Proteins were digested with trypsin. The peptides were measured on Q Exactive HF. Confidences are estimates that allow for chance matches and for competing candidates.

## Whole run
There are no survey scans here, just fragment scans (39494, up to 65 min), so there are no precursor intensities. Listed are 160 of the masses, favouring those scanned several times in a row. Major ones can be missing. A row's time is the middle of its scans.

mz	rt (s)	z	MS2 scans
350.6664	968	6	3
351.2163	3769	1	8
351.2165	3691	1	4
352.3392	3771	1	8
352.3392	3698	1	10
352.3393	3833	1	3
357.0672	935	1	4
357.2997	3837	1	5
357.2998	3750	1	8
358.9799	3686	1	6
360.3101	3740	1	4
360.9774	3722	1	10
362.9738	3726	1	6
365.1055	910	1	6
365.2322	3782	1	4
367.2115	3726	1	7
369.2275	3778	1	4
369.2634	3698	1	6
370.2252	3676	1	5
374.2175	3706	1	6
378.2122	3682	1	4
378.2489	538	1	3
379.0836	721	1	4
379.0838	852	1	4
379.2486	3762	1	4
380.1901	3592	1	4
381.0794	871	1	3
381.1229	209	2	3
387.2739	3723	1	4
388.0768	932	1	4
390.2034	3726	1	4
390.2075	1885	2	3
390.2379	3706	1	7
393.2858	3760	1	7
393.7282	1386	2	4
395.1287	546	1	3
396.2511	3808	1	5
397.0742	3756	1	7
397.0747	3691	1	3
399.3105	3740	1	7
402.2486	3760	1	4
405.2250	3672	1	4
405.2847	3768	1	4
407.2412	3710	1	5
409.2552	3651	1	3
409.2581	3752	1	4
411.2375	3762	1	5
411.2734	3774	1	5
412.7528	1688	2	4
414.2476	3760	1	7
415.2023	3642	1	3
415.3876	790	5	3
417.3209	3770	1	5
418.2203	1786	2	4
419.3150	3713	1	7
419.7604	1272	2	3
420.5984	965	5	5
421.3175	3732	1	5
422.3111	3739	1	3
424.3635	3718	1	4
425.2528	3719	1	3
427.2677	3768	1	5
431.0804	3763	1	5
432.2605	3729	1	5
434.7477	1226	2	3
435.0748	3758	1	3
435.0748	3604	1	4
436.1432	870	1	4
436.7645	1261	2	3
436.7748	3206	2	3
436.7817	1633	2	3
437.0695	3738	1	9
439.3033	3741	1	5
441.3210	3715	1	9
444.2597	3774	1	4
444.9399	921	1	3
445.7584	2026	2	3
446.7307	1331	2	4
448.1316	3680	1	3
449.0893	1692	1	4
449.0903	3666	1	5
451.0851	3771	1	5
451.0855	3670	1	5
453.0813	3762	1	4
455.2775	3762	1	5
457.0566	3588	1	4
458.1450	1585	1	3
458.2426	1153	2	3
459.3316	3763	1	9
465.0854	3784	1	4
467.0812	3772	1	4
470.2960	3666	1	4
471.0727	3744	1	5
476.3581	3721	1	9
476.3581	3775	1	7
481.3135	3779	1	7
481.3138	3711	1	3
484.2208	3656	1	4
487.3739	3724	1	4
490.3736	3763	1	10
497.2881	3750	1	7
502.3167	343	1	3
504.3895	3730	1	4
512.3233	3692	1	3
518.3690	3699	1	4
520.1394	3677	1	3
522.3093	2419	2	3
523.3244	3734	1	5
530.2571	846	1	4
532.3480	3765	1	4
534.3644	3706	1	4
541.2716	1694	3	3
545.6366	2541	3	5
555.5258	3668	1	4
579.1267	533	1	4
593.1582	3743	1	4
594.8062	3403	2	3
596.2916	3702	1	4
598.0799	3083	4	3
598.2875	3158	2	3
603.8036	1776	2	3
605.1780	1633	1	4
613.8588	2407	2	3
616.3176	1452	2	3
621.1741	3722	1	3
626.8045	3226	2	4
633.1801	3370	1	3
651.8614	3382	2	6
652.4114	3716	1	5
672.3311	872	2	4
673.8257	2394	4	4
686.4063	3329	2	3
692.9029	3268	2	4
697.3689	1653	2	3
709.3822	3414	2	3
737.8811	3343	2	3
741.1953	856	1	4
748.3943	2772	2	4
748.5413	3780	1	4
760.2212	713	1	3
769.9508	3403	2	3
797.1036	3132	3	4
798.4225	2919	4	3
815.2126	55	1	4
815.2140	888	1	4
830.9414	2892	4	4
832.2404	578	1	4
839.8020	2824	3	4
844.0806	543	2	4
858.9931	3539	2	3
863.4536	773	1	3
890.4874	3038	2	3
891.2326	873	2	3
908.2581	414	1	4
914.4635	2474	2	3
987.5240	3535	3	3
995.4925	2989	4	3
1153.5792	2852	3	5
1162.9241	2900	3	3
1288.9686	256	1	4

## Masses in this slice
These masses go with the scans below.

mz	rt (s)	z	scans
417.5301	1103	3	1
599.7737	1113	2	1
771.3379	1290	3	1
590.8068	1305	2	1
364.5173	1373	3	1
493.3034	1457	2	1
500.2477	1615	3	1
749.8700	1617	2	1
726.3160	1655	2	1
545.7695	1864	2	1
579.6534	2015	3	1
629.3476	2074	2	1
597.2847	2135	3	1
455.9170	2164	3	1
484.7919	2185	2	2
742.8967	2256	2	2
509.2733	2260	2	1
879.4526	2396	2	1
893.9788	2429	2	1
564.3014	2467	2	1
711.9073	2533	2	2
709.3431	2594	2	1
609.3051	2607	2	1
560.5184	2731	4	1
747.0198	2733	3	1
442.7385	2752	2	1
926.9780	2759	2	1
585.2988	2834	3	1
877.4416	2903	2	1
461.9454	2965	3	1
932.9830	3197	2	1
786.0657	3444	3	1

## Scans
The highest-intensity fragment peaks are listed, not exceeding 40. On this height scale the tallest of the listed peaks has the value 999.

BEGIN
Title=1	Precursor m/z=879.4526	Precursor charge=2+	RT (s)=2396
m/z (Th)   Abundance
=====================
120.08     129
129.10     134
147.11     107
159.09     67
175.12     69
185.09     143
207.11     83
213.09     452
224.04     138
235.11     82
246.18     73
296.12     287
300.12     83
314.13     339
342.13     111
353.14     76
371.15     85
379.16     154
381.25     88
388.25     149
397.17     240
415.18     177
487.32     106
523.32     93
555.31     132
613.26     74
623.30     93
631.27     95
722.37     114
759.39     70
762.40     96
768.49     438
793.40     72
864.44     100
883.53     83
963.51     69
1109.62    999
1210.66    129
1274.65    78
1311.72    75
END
Best candidate: FSPDTTPEDPALVAAVK (99%)
Ions assigned: y1 147.11; y2 246.18; y4 388.25; y5 487.32; y8 768.49; y9 883.53; y11 1109.62; y11^2 555.31; y12 1210.66; y13 1311.72; y15^2 762.40; b2 235.11; y1-18 129.10; b6-18 631.27; a2 207.11; int SP 185.09; int PD 213.09; int PDT-18 296.12; int SPD 300.12; int PDT 314.13; int PED 342.13; int PALV 381.25; int PDTT 415.18; int PALVAA 523.32; int PEDPAL 623.30; F immonium 120.08

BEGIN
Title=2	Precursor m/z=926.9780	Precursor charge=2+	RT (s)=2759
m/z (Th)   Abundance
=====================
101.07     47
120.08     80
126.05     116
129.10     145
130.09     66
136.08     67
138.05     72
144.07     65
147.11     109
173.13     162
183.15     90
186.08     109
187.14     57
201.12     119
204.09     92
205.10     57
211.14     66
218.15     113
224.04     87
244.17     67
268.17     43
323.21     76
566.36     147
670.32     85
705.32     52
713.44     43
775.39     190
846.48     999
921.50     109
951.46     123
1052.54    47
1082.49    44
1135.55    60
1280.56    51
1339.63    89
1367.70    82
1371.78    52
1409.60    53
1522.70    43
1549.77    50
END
Best candidate: FGVPLGFGGPHAAYFSTK (90%)
Ions assigned: y1 147.11; y11 1135.55; y13 1339.63; y13^2 670.32; y15 1549.77; y15^2 775.39; b2 205.10; y1-18 129.10; y1-17 130.09; int PLG 268.17; F immonium 120.08; Y immonium 136.08

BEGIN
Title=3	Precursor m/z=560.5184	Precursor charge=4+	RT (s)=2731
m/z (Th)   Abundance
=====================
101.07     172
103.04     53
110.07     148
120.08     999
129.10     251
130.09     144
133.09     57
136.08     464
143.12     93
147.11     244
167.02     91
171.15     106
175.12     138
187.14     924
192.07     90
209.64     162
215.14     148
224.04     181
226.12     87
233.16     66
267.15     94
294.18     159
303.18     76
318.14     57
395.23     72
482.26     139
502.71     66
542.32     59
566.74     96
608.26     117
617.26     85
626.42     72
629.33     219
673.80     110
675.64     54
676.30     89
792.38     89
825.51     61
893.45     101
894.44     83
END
Best candidate: TLFGDHDRFEQTYFSTFK (90%)
Ions assigned: y1 147.11; y2 294.18; y3 395.23; y4 482.26; y5 629.33; y6 792.38; y7 893.45; y16^3 675.64; b2 215.14; b11^2 673.80; y1-18 129.10; y1-17 130.09; a2 187.14; Q immonium 101.07; H immonium 110.07; F immonium 120.08; Y immonium 136.08

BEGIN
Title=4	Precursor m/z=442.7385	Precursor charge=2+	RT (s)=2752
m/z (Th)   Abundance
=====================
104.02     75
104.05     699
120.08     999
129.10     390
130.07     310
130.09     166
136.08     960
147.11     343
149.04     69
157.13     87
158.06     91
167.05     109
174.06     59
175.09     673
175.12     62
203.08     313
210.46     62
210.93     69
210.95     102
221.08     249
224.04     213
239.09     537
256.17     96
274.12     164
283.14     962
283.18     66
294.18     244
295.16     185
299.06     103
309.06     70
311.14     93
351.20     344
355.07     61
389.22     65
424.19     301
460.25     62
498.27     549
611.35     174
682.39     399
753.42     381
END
Best candidate: MAAIFGFK (99%)
Ions assigned: y1 147.11; y2 294.18; y3 351.20; y4 498.27; y5 611.35; y6 682.39; y7 753.42; b2 203.08; b3 274.12; y1-18 129.10; y1-17 130.09; a2 175.09; int AAI 256.17; int AIFG 389.22; M immonium 104.05; F immonium 120.08

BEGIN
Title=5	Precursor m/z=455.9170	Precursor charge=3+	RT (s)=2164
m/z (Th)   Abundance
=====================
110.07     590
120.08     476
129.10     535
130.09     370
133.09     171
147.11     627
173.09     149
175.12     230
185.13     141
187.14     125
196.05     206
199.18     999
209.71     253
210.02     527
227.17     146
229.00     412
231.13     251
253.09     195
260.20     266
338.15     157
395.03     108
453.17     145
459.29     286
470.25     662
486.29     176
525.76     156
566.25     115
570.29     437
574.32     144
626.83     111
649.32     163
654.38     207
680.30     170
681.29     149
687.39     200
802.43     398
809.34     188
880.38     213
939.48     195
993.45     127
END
Best candidate: LIAEHDLDAGAIK (99%)
Ions assigned: y1 147.11; y2 260.20; y5 459.29; y6 574.32; y7 687.39; y8 802.43; y9 939.48; y9^2 470.25; y11^2 570.29; y12^2 626.83; b2 227.17; y1-18 129.10; y1-17 130.09; y10-18^2 525.76; a2 199.18; int IA 185.13; int HD 253.09; int AEH 338.15; int AEHD 453.17; H immonium 110.07

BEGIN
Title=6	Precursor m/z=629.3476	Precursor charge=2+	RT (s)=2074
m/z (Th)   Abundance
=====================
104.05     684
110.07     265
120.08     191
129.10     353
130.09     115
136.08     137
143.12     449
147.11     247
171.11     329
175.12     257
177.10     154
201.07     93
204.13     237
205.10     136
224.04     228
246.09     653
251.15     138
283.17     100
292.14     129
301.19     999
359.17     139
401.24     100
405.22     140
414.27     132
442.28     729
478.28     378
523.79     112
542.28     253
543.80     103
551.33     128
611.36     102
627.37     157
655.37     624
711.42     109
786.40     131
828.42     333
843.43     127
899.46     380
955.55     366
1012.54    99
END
Best candidate: GFAGTLASGIVHK (60%); or RRSSMNKPGPK (5%)
Another sequence also explains some of the peaks.
Ions assigned (first sequence): y1 147.11; y7 711.42; b2 205.10; y1-18 129.10; y1-17 130.09; a2 177.10; H immonium 110.07; F immonium 120.08

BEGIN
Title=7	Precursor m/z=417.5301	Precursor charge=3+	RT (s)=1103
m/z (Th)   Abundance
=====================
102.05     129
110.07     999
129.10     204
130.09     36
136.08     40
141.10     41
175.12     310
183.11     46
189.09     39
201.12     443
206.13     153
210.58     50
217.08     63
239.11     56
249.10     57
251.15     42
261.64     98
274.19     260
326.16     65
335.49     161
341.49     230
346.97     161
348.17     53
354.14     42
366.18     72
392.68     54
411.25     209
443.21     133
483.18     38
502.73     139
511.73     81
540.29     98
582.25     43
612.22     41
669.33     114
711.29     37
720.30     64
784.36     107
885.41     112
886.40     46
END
Best candidate: DLHTDEEHVR (99%)
Ions assigned: y1 175.12; y2 274.19; y3 411.25; y3^2 206.13; y4 540.29; y5 669.33; y6 784.36; y6^2 392.68; y7 885.41; y7^2 443.21; y8^2 511.73; y8^3 341.49; b3 366.18; b5 582.25; b6 711.29; y4-18^2 261.64; y5-18^2 326.16; y8-18^2 502.73; b3-18 348.17; a2 201.12; int TD-28 189.09; int TD 217.08; int HT 239.11; int LH 251.15; int HTD 354.14; int HTDE 483.18; E immonium 102.05; H immonium 110.07

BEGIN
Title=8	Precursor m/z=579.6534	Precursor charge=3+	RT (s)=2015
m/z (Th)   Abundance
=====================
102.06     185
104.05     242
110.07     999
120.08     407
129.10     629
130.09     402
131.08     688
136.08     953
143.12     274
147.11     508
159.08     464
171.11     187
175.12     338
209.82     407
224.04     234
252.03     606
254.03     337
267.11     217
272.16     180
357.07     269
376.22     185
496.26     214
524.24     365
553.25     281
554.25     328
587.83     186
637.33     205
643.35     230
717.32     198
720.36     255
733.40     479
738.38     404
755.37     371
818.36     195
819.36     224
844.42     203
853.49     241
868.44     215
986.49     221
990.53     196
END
Best candidate: SAIYQAIHHQLVASAK (90%)
Ions assigned: y1 147.11; y4 376.22; y8 853.49; y9 990.53; y11^2 587.83; y13^2 733.40; b2 159.08; b3 272.16; y1-18 129.10; y1-17 130.09; y12-17^2 643.35; a2 131.08; int VA-28 143.12; int VA 171.11; H immonium 110.07; Y immonium 136.08

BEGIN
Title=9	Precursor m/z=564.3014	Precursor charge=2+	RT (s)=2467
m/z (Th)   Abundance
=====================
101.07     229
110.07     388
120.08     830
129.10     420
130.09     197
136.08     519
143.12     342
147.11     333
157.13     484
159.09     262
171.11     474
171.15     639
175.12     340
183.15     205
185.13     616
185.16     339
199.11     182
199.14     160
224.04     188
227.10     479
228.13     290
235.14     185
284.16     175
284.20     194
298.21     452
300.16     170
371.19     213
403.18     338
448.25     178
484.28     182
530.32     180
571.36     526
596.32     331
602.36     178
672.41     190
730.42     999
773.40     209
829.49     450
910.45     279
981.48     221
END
Best candidate: AVEALLQPEAS (80%)
Ions assigned: y4 403.18; b2 171.11; b3 300.16; b4 371.19; b5 484.28; a2 143.12; Q immonium 101.07

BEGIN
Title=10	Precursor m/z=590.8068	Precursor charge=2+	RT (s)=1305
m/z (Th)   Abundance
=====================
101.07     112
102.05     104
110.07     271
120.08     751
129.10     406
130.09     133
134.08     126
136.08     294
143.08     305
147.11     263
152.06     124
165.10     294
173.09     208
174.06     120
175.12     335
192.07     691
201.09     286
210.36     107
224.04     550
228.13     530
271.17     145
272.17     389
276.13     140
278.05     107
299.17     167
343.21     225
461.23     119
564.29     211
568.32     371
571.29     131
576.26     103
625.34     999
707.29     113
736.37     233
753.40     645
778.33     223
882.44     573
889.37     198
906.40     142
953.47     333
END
Best candidate: GGLAEQGPQAPR (99%)
Ions assigned: y1 175.12; y2 272.17; y3 343.21; y5 568.32; y6 625.34; y7 753.40; y8 882.44; y9 953.47; b3 228.13; b4 299.17; y7-17 736.37; a4 271.17; int AE-28 173.09; int AE 201.09; Q immonium 101.07; E immonium 102.05

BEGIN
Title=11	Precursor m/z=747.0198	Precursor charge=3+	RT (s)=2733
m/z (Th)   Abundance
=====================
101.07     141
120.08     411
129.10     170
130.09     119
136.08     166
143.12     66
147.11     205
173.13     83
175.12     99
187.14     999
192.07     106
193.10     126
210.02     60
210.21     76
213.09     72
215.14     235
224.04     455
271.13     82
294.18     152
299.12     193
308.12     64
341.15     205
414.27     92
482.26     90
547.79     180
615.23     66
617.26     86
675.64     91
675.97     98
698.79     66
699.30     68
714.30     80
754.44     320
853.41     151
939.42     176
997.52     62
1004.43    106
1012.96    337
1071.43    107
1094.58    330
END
Same neutral mass as scan 3, at another charge and at about the same time. The peaks in common include scan 3's b2, y1, y2, y4 and y16^3.
Best candidate: TLFGDHDRFEQTYFSTFK (90%)
Ions assigned: y1 147.11; y2 294.18; y4 482.26; y13^2 853.41; y15^2 939.42; y16^2 1012.96; y16^3 675.64; b2 215.14; y1-18 129.10; y1-17 130.09; y16-17^2 1004.43; a2 187.14; Q immonium 101.07; F immonium 120.08; Y immonium 136.08

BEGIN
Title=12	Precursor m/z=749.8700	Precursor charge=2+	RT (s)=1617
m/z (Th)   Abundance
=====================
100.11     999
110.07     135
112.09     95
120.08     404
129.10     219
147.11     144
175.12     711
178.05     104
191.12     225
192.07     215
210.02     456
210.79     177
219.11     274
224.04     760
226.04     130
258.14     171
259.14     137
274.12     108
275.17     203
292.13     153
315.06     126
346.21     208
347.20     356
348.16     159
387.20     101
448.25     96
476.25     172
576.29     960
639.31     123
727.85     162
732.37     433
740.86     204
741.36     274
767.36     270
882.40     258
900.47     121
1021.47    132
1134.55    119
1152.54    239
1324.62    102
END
Best candidate: FAELRDQYEATR (99%)
Ions assigned: y1 175.12; y3 347.20; y4 476.25; y5 639.31; y6 767.36; y7 882.40; y9^2 576.29; b2 219.11; b3 348.16; b6 732.37; b9 1152.54; b11 1324.62; y2-17 259.14; y8-17 1021.47; y9-17 1134.55; a2 191.12; parent-18^2 740.86; parent-17^2 741.36; int QY 292.13; R-17 immonium 112.09; F immonium 120.08

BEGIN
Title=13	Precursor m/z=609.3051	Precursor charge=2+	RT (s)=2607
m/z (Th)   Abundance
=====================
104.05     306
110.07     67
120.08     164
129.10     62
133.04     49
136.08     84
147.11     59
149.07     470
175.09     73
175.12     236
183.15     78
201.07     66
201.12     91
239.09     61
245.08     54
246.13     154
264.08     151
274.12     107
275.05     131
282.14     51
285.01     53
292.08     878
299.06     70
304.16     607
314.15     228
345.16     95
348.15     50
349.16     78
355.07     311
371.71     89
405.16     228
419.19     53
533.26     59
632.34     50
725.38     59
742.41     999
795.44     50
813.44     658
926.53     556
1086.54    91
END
Best candidate: DIDELVASAER (90%)
Ions assigned: y1 175.12; y2 304.16; y5 533.26; y6 632.34; a2 201.12

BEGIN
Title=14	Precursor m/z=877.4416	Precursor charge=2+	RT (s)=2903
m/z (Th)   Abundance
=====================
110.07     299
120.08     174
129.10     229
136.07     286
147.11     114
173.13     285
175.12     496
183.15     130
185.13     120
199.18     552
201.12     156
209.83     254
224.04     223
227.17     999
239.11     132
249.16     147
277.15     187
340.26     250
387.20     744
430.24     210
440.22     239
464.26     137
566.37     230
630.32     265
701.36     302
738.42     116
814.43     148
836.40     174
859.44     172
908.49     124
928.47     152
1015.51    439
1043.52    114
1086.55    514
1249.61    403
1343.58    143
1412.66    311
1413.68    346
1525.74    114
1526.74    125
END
Best candidate: AGLGMMEGVLEHVPSAR (60%)
Ions assigned: y1 175.12; y4 430.24; y8 908.49; H immonium 110.07

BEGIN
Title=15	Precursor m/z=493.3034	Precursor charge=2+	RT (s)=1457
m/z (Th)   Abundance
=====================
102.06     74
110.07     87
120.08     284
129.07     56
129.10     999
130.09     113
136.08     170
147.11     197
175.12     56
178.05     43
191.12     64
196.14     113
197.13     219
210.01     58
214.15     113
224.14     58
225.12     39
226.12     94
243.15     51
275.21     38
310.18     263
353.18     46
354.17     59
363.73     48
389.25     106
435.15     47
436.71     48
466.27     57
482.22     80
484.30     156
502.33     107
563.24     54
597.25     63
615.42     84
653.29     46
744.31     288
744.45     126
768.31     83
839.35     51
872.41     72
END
Best candidate: QIELLNKK (99%)
Ions assigned: y1 147.11; y2 275.21; y3 389.25; y4 502.33; y5 615.42; y6 744.45; y1-18 129.10; y1-17 130.09; y6-18^2 363.73; b2-18 224.14; b2-17 225.12; b3-18 353.18; b3-17 354.17; b4-18 466.27; a2 214.15; parent-18^2 484.30; E immonium 102.06

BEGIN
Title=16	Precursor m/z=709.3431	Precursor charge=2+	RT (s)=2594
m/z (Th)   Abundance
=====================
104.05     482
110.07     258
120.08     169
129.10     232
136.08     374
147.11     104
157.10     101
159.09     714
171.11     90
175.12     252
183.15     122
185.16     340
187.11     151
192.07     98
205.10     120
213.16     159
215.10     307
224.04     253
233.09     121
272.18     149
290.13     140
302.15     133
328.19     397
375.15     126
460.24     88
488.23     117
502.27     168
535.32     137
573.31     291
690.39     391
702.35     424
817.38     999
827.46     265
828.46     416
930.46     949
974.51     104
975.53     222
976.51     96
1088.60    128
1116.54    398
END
Best candidate: LGMWLDEAQQAR (90%)
Ions assigned: y1 175.12; y4 502.27; y5 573.31; y6 702.35; y7 817.38; y8 930.46; y9 1116.54; b2 171.11; b3 302.15; b4 488.23; a4 460.24; int GMW 375.15; M immonium 104.05; W immonium 159.09

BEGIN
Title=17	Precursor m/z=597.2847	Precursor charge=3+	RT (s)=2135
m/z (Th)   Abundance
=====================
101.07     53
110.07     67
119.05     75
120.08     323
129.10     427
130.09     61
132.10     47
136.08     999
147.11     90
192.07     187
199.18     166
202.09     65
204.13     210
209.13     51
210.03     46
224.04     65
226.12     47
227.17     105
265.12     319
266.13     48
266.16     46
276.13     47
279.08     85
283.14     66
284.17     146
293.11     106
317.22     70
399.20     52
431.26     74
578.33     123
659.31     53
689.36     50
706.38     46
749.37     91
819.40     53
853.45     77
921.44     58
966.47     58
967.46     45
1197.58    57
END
Best candidate: YEGDKSEQFQFNIGK (99%)
Ions assigned: y1 147.11; y2 204.13; y3 317.22; y4 431.26; y5 578.33; y6 706.38; y7 853.45; y10 1197.58; y13^2 749.37; b2 293.11; y1-18 129.10; y1-17 130.09; y6-17 689.36; a2 265.12; int QF 276.13; Q immonium 101.07; F immonium 120.08; Y immonium 136.08

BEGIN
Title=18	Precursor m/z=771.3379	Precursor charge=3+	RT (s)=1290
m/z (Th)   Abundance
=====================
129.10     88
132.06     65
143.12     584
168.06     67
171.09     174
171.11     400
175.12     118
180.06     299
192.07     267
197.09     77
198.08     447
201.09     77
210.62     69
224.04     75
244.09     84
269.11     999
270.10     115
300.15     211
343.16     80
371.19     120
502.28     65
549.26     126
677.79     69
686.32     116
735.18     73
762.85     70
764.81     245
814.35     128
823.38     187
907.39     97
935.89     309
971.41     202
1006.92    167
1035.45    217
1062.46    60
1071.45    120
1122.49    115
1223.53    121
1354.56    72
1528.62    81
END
Best candidate: AVEAAGGEVC[+71.0371]MTSPDHHSGTER (90%)
Ions assigned: y1 175.12; y5 549.26; y6 686.32; y7 823.38; y9 1035.45; y10 1122.49; y11 1223.53; y12 1354.56; y12^2 677.79; y13 1528.62; y13^2 764.81; y14^2 814.35; y16^2 907.39; y17^2 935.89; y18^2 971.41; y19^2 1006.92; y20^2 1071.45; b2 171.11; b3 300.15; b4 371.19; y20-18^2 1062.46; a2 143.12; int EA 201.09; int GGE 244.09; int GGEV 343.16

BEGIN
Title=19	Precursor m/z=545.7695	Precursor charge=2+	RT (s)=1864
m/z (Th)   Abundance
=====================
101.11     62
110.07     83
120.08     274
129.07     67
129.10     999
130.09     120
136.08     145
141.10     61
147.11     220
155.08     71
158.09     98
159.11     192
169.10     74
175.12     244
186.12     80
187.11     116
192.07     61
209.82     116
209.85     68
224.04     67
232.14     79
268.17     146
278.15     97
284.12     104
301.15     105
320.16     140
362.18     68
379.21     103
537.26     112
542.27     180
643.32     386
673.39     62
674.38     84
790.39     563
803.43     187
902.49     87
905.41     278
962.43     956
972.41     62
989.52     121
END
Best candidate: KGDFTYFGR (99%)
Ions assigned: y1 175.12; y2 232.14; y3 379.21; y4 542.27; y5 643.32; y6 790.39; y7 905.41; y8 962.43; b2 186.12; b3 301.15; y1-17 158.09; y3-17 362.18; b2-17 169.10; b3-17 284.12; a1 101.11; parent-17^2 537.26; F immonium 120.08; Y immonium 136.08

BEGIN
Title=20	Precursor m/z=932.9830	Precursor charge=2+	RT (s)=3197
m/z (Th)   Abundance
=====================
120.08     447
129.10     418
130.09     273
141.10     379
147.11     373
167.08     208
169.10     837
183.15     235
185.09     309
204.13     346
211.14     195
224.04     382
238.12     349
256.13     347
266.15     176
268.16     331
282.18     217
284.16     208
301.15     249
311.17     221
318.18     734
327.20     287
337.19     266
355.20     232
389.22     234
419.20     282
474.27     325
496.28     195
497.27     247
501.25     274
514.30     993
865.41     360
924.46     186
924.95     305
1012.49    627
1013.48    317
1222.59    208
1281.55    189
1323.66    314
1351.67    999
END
Best candidate: RFDFLGEFPLEPVNGK (90%)
Ions assigned: y1 147.11; y2 204.13; y3 318.18; y5 514.30; b3 419.20; b7 865.41; b8 1012.49; b11 1351.67; y1-18 129.10; y1-17 130.09; y3-17 301.15; y5-17 497.27; parent-17^2 924.46; int PL-28 183.15; int PL 211.14; int PVN 311.17; F immonium 120.08

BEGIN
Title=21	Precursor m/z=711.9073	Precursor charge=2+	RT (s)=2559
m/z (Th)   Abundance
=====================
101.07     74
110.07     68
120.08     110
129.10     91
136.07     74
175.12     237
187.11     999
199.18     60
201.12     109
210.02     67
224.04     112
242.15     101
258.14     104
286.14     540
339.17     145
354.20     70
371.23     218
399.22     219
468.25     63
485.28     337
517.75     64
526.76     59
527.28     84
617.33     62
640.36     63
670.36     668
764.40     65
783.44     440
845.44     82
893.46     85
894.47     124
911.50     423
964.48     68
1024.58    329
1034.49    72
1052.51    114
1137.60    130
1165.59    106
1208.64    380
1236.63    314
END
Best candidate: IGDILQIGQPVNR (99%)
Ions assigned: y1 175.12; y4 485.28; y6 670.36; y7 783.44; y8 911.50; y9 1024.58; b3 286.14; b4 399.22; b6 640.36; y4-17 468.25; y8-17 894.47; a3 258.14; a4 371.23; int LQ 242.15; Q immonium 101.07

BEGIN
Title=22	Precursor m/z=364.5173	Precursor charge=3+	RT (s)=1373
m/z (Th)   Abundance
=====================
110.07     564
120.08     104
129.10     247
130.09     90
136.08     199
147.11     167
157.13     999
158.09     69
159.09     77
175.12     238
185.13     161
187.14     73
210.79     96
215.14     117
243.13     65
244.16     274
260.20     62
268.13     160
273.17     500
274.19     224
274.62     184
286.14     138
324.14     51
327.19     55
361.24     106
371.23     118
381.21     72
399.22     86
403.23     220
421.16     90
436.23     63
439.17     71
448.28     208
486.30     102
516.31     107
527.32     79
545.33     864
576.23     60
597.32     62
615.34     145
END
Best candidate: HWDHIEVR (99%)
Ions assigned: y1 175.12; y2 274.19; y3 403.23; y4 516.31; y5^2 327.19; b2 324.14; b3 439.17; b4 576.23; y1-17 158.09; b3-18 421.16; H immonium 110.07; W immonium 159.09

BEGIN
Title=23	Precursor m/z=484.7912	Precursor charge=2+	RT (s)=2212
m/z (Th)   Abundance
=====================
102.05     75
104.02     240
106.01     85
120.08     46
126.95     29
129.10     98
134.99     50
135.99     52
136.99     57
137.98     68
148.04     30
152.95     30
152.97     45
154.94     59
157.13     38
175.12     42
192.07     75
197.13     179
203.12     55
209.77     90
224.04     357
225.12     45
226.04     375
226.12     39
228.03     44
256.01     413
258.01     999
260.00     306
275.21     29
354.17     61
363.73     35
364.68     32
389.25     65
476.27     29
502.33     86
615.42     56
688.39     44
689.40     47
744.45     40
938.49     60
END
Relative to scan 15, this peptide measures about 17.02 Da lighter. Shared peaks include that scan's y2, y3, y4, y5 and y6.
Best candidate: [-17.0265]-QIELLNKK (90%)
Ions assigned: y2 275.21; y3 389.25; y4 502.33; y5 615.42; y6 744.45; b2 225.12; b3 354.17; y1-18 129.10; y6-18^2 363.73; a2 197.13; E immonium 102.05

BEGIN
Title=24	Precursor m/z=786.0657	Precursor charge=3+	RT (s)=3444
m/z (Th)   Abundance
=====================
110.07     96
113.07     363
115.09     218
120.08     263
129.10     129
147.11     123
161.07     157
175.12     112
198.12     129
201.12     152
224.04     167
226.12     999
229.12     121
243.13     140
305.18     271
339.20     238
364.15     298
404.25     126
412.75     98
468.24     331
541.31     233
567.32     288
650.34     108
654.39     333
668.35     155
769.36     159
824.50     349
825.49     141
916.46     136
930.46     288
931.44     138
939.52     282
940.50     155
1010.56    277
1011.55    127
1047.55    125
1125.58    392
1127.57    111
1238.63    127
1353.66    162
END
Best candidate: none found

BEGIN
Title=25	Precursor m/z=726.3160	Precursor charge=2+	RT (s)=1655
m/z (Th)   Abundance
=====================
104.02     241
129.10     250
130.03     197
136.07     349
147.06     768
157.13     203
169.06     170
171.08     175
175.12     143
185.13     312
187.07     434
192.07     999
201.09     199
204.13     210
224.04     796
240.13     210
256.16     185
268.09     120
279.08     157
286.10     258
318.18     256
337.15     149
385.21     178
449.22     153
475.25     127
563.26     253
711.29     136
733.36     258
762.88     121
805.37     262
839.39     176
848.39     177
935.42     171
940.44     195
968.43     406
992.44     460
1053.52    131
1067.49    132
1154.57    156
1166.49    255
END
Best candidate: EGVC[+71.0371]GSDGLNMNGK (60%); or EGVC[+71.0371]GSDGINMNGK (30%)
I/L variants: identical fragment masses.
Ions assigned (first sequence): y2 204.13; y3 318.18; y4 449.22; y5 563.26; y7 733.36; y8 848.39; y9 935.42; y10 992.44; y11 1166.49; b2 187.07; y1-18 129.10; b2-18 169.06
Probable second peptide in the scan: ALAEVYGSADAQEK/2 at m/z 726.35, with b2 185.13; b3 256.16; b4 385.21; y4 475.25; y8 805.37; y9 968.43; y10 1067.49

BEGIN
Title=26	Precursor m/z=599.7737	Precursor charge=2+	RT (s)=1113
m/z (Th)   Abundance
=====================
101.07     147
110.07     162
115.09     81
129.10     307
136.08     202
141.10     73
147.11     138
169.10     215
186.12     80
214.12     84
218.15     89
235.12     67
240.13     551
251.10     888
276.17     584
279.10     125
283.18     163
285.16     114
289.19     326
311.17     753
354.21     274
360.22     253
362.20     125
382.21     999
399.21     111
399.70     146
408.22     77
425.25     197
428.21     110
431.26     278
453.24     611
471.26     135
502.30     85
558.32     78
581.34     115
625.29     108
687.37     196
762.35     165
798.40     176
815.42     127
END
Best candidate: ANGGHHSFDTR (55%)
Ions assigned: y2 276.17; y5 625.29; y6 762.35; H immonium 110.07

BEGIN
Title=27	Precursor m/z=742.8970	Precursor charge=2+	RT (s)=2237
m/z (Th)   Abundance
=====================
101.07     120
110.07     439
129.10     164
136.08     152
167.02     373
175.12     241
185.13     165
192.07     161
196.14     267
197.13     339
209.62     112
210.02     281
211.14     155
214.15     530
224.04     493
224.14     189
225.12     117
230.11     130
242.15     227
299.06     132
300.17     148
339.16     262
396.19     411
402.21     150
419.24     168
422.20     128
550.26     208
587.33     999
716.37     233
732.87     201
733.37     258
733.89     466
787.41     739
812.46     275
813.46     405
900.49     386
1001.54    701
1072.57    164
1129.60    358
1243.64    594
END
Best candidate: QLNGATLAEPAPFR (50%); or QLNGATIAEPAPFR (50%)
I/L variants: identical fragment masses.
Ions assigned (first sequence): y1 175.12; y3 419.24; y5 587.33; y6 716.37; y7 787.41; y8 900.49; y9 1001.54; y10 1072.57; y11 1129.60; y12 1243.64; b2 242.15; y3-17 402.21; b2-18 224.14; b2-17 225.12; b3-17 339.16; b4-17 396.19; a1 101.07; a2 214.15; parent-18^2 733.89; int LA 185.13; int GAT 230.11

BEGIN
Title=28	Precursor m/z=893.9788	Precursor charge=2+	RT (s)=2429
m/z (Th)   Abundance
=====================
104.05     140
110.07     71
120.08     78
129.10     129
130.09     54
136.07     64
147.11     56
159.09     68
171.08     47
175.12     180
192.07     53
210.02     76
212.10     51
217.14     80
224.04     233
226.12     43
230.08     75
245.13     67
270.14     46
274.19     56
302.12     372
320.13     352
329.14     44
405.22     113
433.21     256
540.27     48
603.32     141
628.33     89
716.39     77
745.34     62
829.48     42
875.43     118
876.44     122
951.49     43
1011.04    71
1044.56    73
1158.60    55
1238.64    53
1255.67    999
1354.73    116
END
Best candidate: STMIVPNSQLISQNVR (99%)
Ions assigned: y1 175.12; y2 274.19; y5 603.32; y6 716.39; y7 829.48; y9 1044.56; y10 1158.60; y11 1255.67; y11^2 628.33; y12 1354.73; b3 320.13; b4 433.21; y11-17 1238.64; b2-18 171.08; b3-18 302.12; a4 405.22; int PN 212.10; int MI-28 217.14; int MI 245.13; int PNSQL 540.27; M immonium 104.05

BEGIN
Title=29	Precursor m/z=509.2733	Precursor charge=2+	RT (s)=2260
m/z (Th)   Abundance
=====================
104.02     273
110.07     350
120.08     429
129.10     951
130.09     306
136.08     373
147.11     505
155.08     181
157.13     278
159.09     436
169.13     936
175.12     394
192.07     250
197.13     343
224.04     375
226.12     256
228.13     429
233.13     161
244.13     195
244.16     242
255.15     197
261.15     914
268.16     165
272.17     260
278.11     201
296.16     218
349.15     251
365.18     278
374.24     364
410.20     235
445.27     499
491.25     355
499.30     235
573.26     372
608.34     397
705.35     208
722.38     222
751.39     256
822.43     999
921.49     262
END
Best candidate: [-17.0265]-QALNYAINK (99%)
Ions assigned: y1 147.11; y2 261.15; y3 374.24; y4 445.27; y5 608.34; y6 722.38; b3 296.16; b4 410.20; b5 573.26; y1-18 129.10; y1-17 130.09; y6-17 705.35; a2 155.08; a3 268.16; int NYA 349.15; Y immonium 136.08

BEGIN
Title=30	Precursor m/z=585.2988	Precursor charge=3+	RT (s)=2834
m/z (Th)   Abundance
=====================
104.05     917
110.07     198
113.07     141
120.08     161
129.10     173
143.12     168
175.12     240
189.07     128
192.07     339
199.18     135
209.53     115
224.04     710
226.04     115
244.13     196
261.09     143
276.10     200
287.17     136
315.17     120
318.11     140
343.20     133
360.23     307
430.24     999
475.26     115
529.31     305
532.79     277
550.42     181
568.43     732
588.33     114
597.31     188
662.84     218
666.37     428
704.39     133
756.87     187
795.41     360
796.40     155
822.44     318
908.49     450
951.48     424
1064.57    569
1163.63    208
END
Best candidate: AGLGMMEGVLEHVPSAR (90%)
Ions assigned: y1 175.12; y4 430.24; y5 529.31; y6 666.37; y7 795.41; y8 908.49; y10 1064.57; y10^2 532.79; y11^2 597.31; y14^2 756.87; int GM 189.07; int ME 261.09; int MEG 318.11; M immonium 104.05; H immonium 110.07

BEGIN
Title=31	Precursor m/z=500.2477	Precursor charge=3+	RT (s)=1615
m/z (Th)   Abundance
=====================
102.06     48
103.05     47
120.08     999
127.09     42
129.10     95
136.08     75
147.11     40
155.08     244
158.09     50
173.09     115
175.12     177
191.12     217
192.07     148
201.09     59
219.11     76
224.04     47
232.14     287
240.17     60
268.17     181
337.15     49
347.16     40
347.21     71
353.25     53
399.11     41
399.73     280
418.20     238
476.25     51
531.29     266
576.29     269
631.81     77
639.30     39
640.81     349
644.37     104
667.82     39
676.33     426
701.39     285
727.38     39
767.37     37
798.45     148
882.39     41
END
Same neutral mass as scan 12, at another charge and at about the same time. The peaks in common include scan 12's b2, y1, y3, y4, y5, y6, y7 and y9^2.
Best candidate: FAELRDQYEATR (99%)
Ions assigned: y1 175.12; y3 347.21; y4 476.25; y5 639.30; y6 767.37; y7 882.39; y9^2 576.29; y10^2 640.81; y11^2 676.33; b2 219.11; y1-17 158.09; y10-18^2 631.81; y11-17^2 667.82; a2 191.12; int AT-18 155.08; int AT 173.09; E immonium 102.06; F immonium 120.08; Y immonium 136.08
Probable second peptide in the scan: EAPGLIADGR/2 at m/z 499.77, with b2 201.09; y2 232.14; y4 418.20; y5 531.29; y6 644.37; y7 701.39; y8 798.45

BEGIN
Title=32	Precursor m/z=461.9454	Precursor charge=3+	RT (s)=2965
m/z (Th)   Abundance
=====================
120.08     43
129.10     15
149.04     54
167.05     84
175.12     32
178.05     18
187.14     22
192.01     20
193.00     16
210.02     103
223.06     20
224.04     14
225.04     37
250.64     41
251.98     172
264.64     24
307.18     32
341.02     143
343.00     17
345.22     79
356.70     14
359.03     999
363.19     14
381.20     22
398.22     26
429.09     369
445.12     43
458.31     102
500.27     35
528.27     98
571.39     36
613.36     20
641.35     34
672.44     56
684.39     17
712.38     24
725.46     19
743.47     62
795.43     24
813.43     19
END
Best candidate: RHSFIATLLGIR (99%)
Ions assigned: y1 175.12; y3 345.22; y4 458.31; y5 571.39; y6 672.44; y7 743.47; b3 381.20; b4 528.27; b4^2 264.64; b5 641.35; b6 712.38; b6^2 356.70; b7 813.43; y7-18 725.46; b3-18 363.19; b7-18 795.43; b7-18^2 398.22; a4 500.27; a5 613.36; F immonium 120.08

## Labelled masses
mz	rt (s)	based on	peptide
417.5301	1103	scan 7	DLHTDEEHVR
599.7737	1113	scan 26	ANGGHHSFDTR (uncertain)
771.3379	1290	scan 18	AVEAAGGEVC[+71.0371]MTSPDHHSGTER
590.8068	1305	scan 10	GGLAEQGPQAPR
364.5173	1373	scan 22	HWDHIEVR
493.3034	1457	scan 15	QIELLNKK
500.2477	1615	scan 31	FAELRDQYEATR
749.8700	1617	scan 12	FAELRDQYEATR
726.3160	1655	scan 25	EGVC[+71.0371]GSDGLNMNGK (I or L uncertain)
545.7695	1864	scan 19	KGDFTYFGR
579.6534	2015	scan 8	SAIYQAIHHQLVASAK
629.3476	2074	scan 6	GFAGTLASGIVHK (uncertain)
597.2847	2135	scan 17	YEGDKSEQFQFNIGK
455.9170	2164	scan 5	LIAEHDLDAGAIK
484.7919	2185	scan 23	[-17.0265]-QIELLNKK
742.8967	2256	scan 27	QLNGATLAEPAPFR (I or L uncertain)
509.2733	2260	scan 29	[-17.0265]-QALNYAINK
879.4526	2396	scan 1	FSPDTTPEDPALVAAVK
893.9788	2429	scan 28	STMIVPNSQLISQNVR
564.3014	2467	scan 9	AVEALLQPEAS (uncertain)
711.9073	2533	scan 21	IGDILQIGQPVNR
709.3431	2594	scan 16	LGMWLDEAQQAR
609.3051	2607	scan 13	DIDELVASAER
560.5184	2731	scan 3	TLFGDHDRFEQTYFSTFK
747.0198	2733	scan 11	TLFGDHDRFEQTYFSTFK
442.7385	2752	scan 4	MAAIFGFK
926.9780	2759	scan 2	FGVPLGFGGPHAAYFSTK
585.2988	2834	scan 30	AGLGMMEGVLEHVPSAR
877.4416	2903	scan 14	AGLGMMEGVLEHVPSAR (uncertain)
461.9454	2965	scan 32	RHSFIATLLGIR
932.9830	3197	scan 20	RFDFLGEFPLEPVNGK
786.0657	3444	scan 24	unknown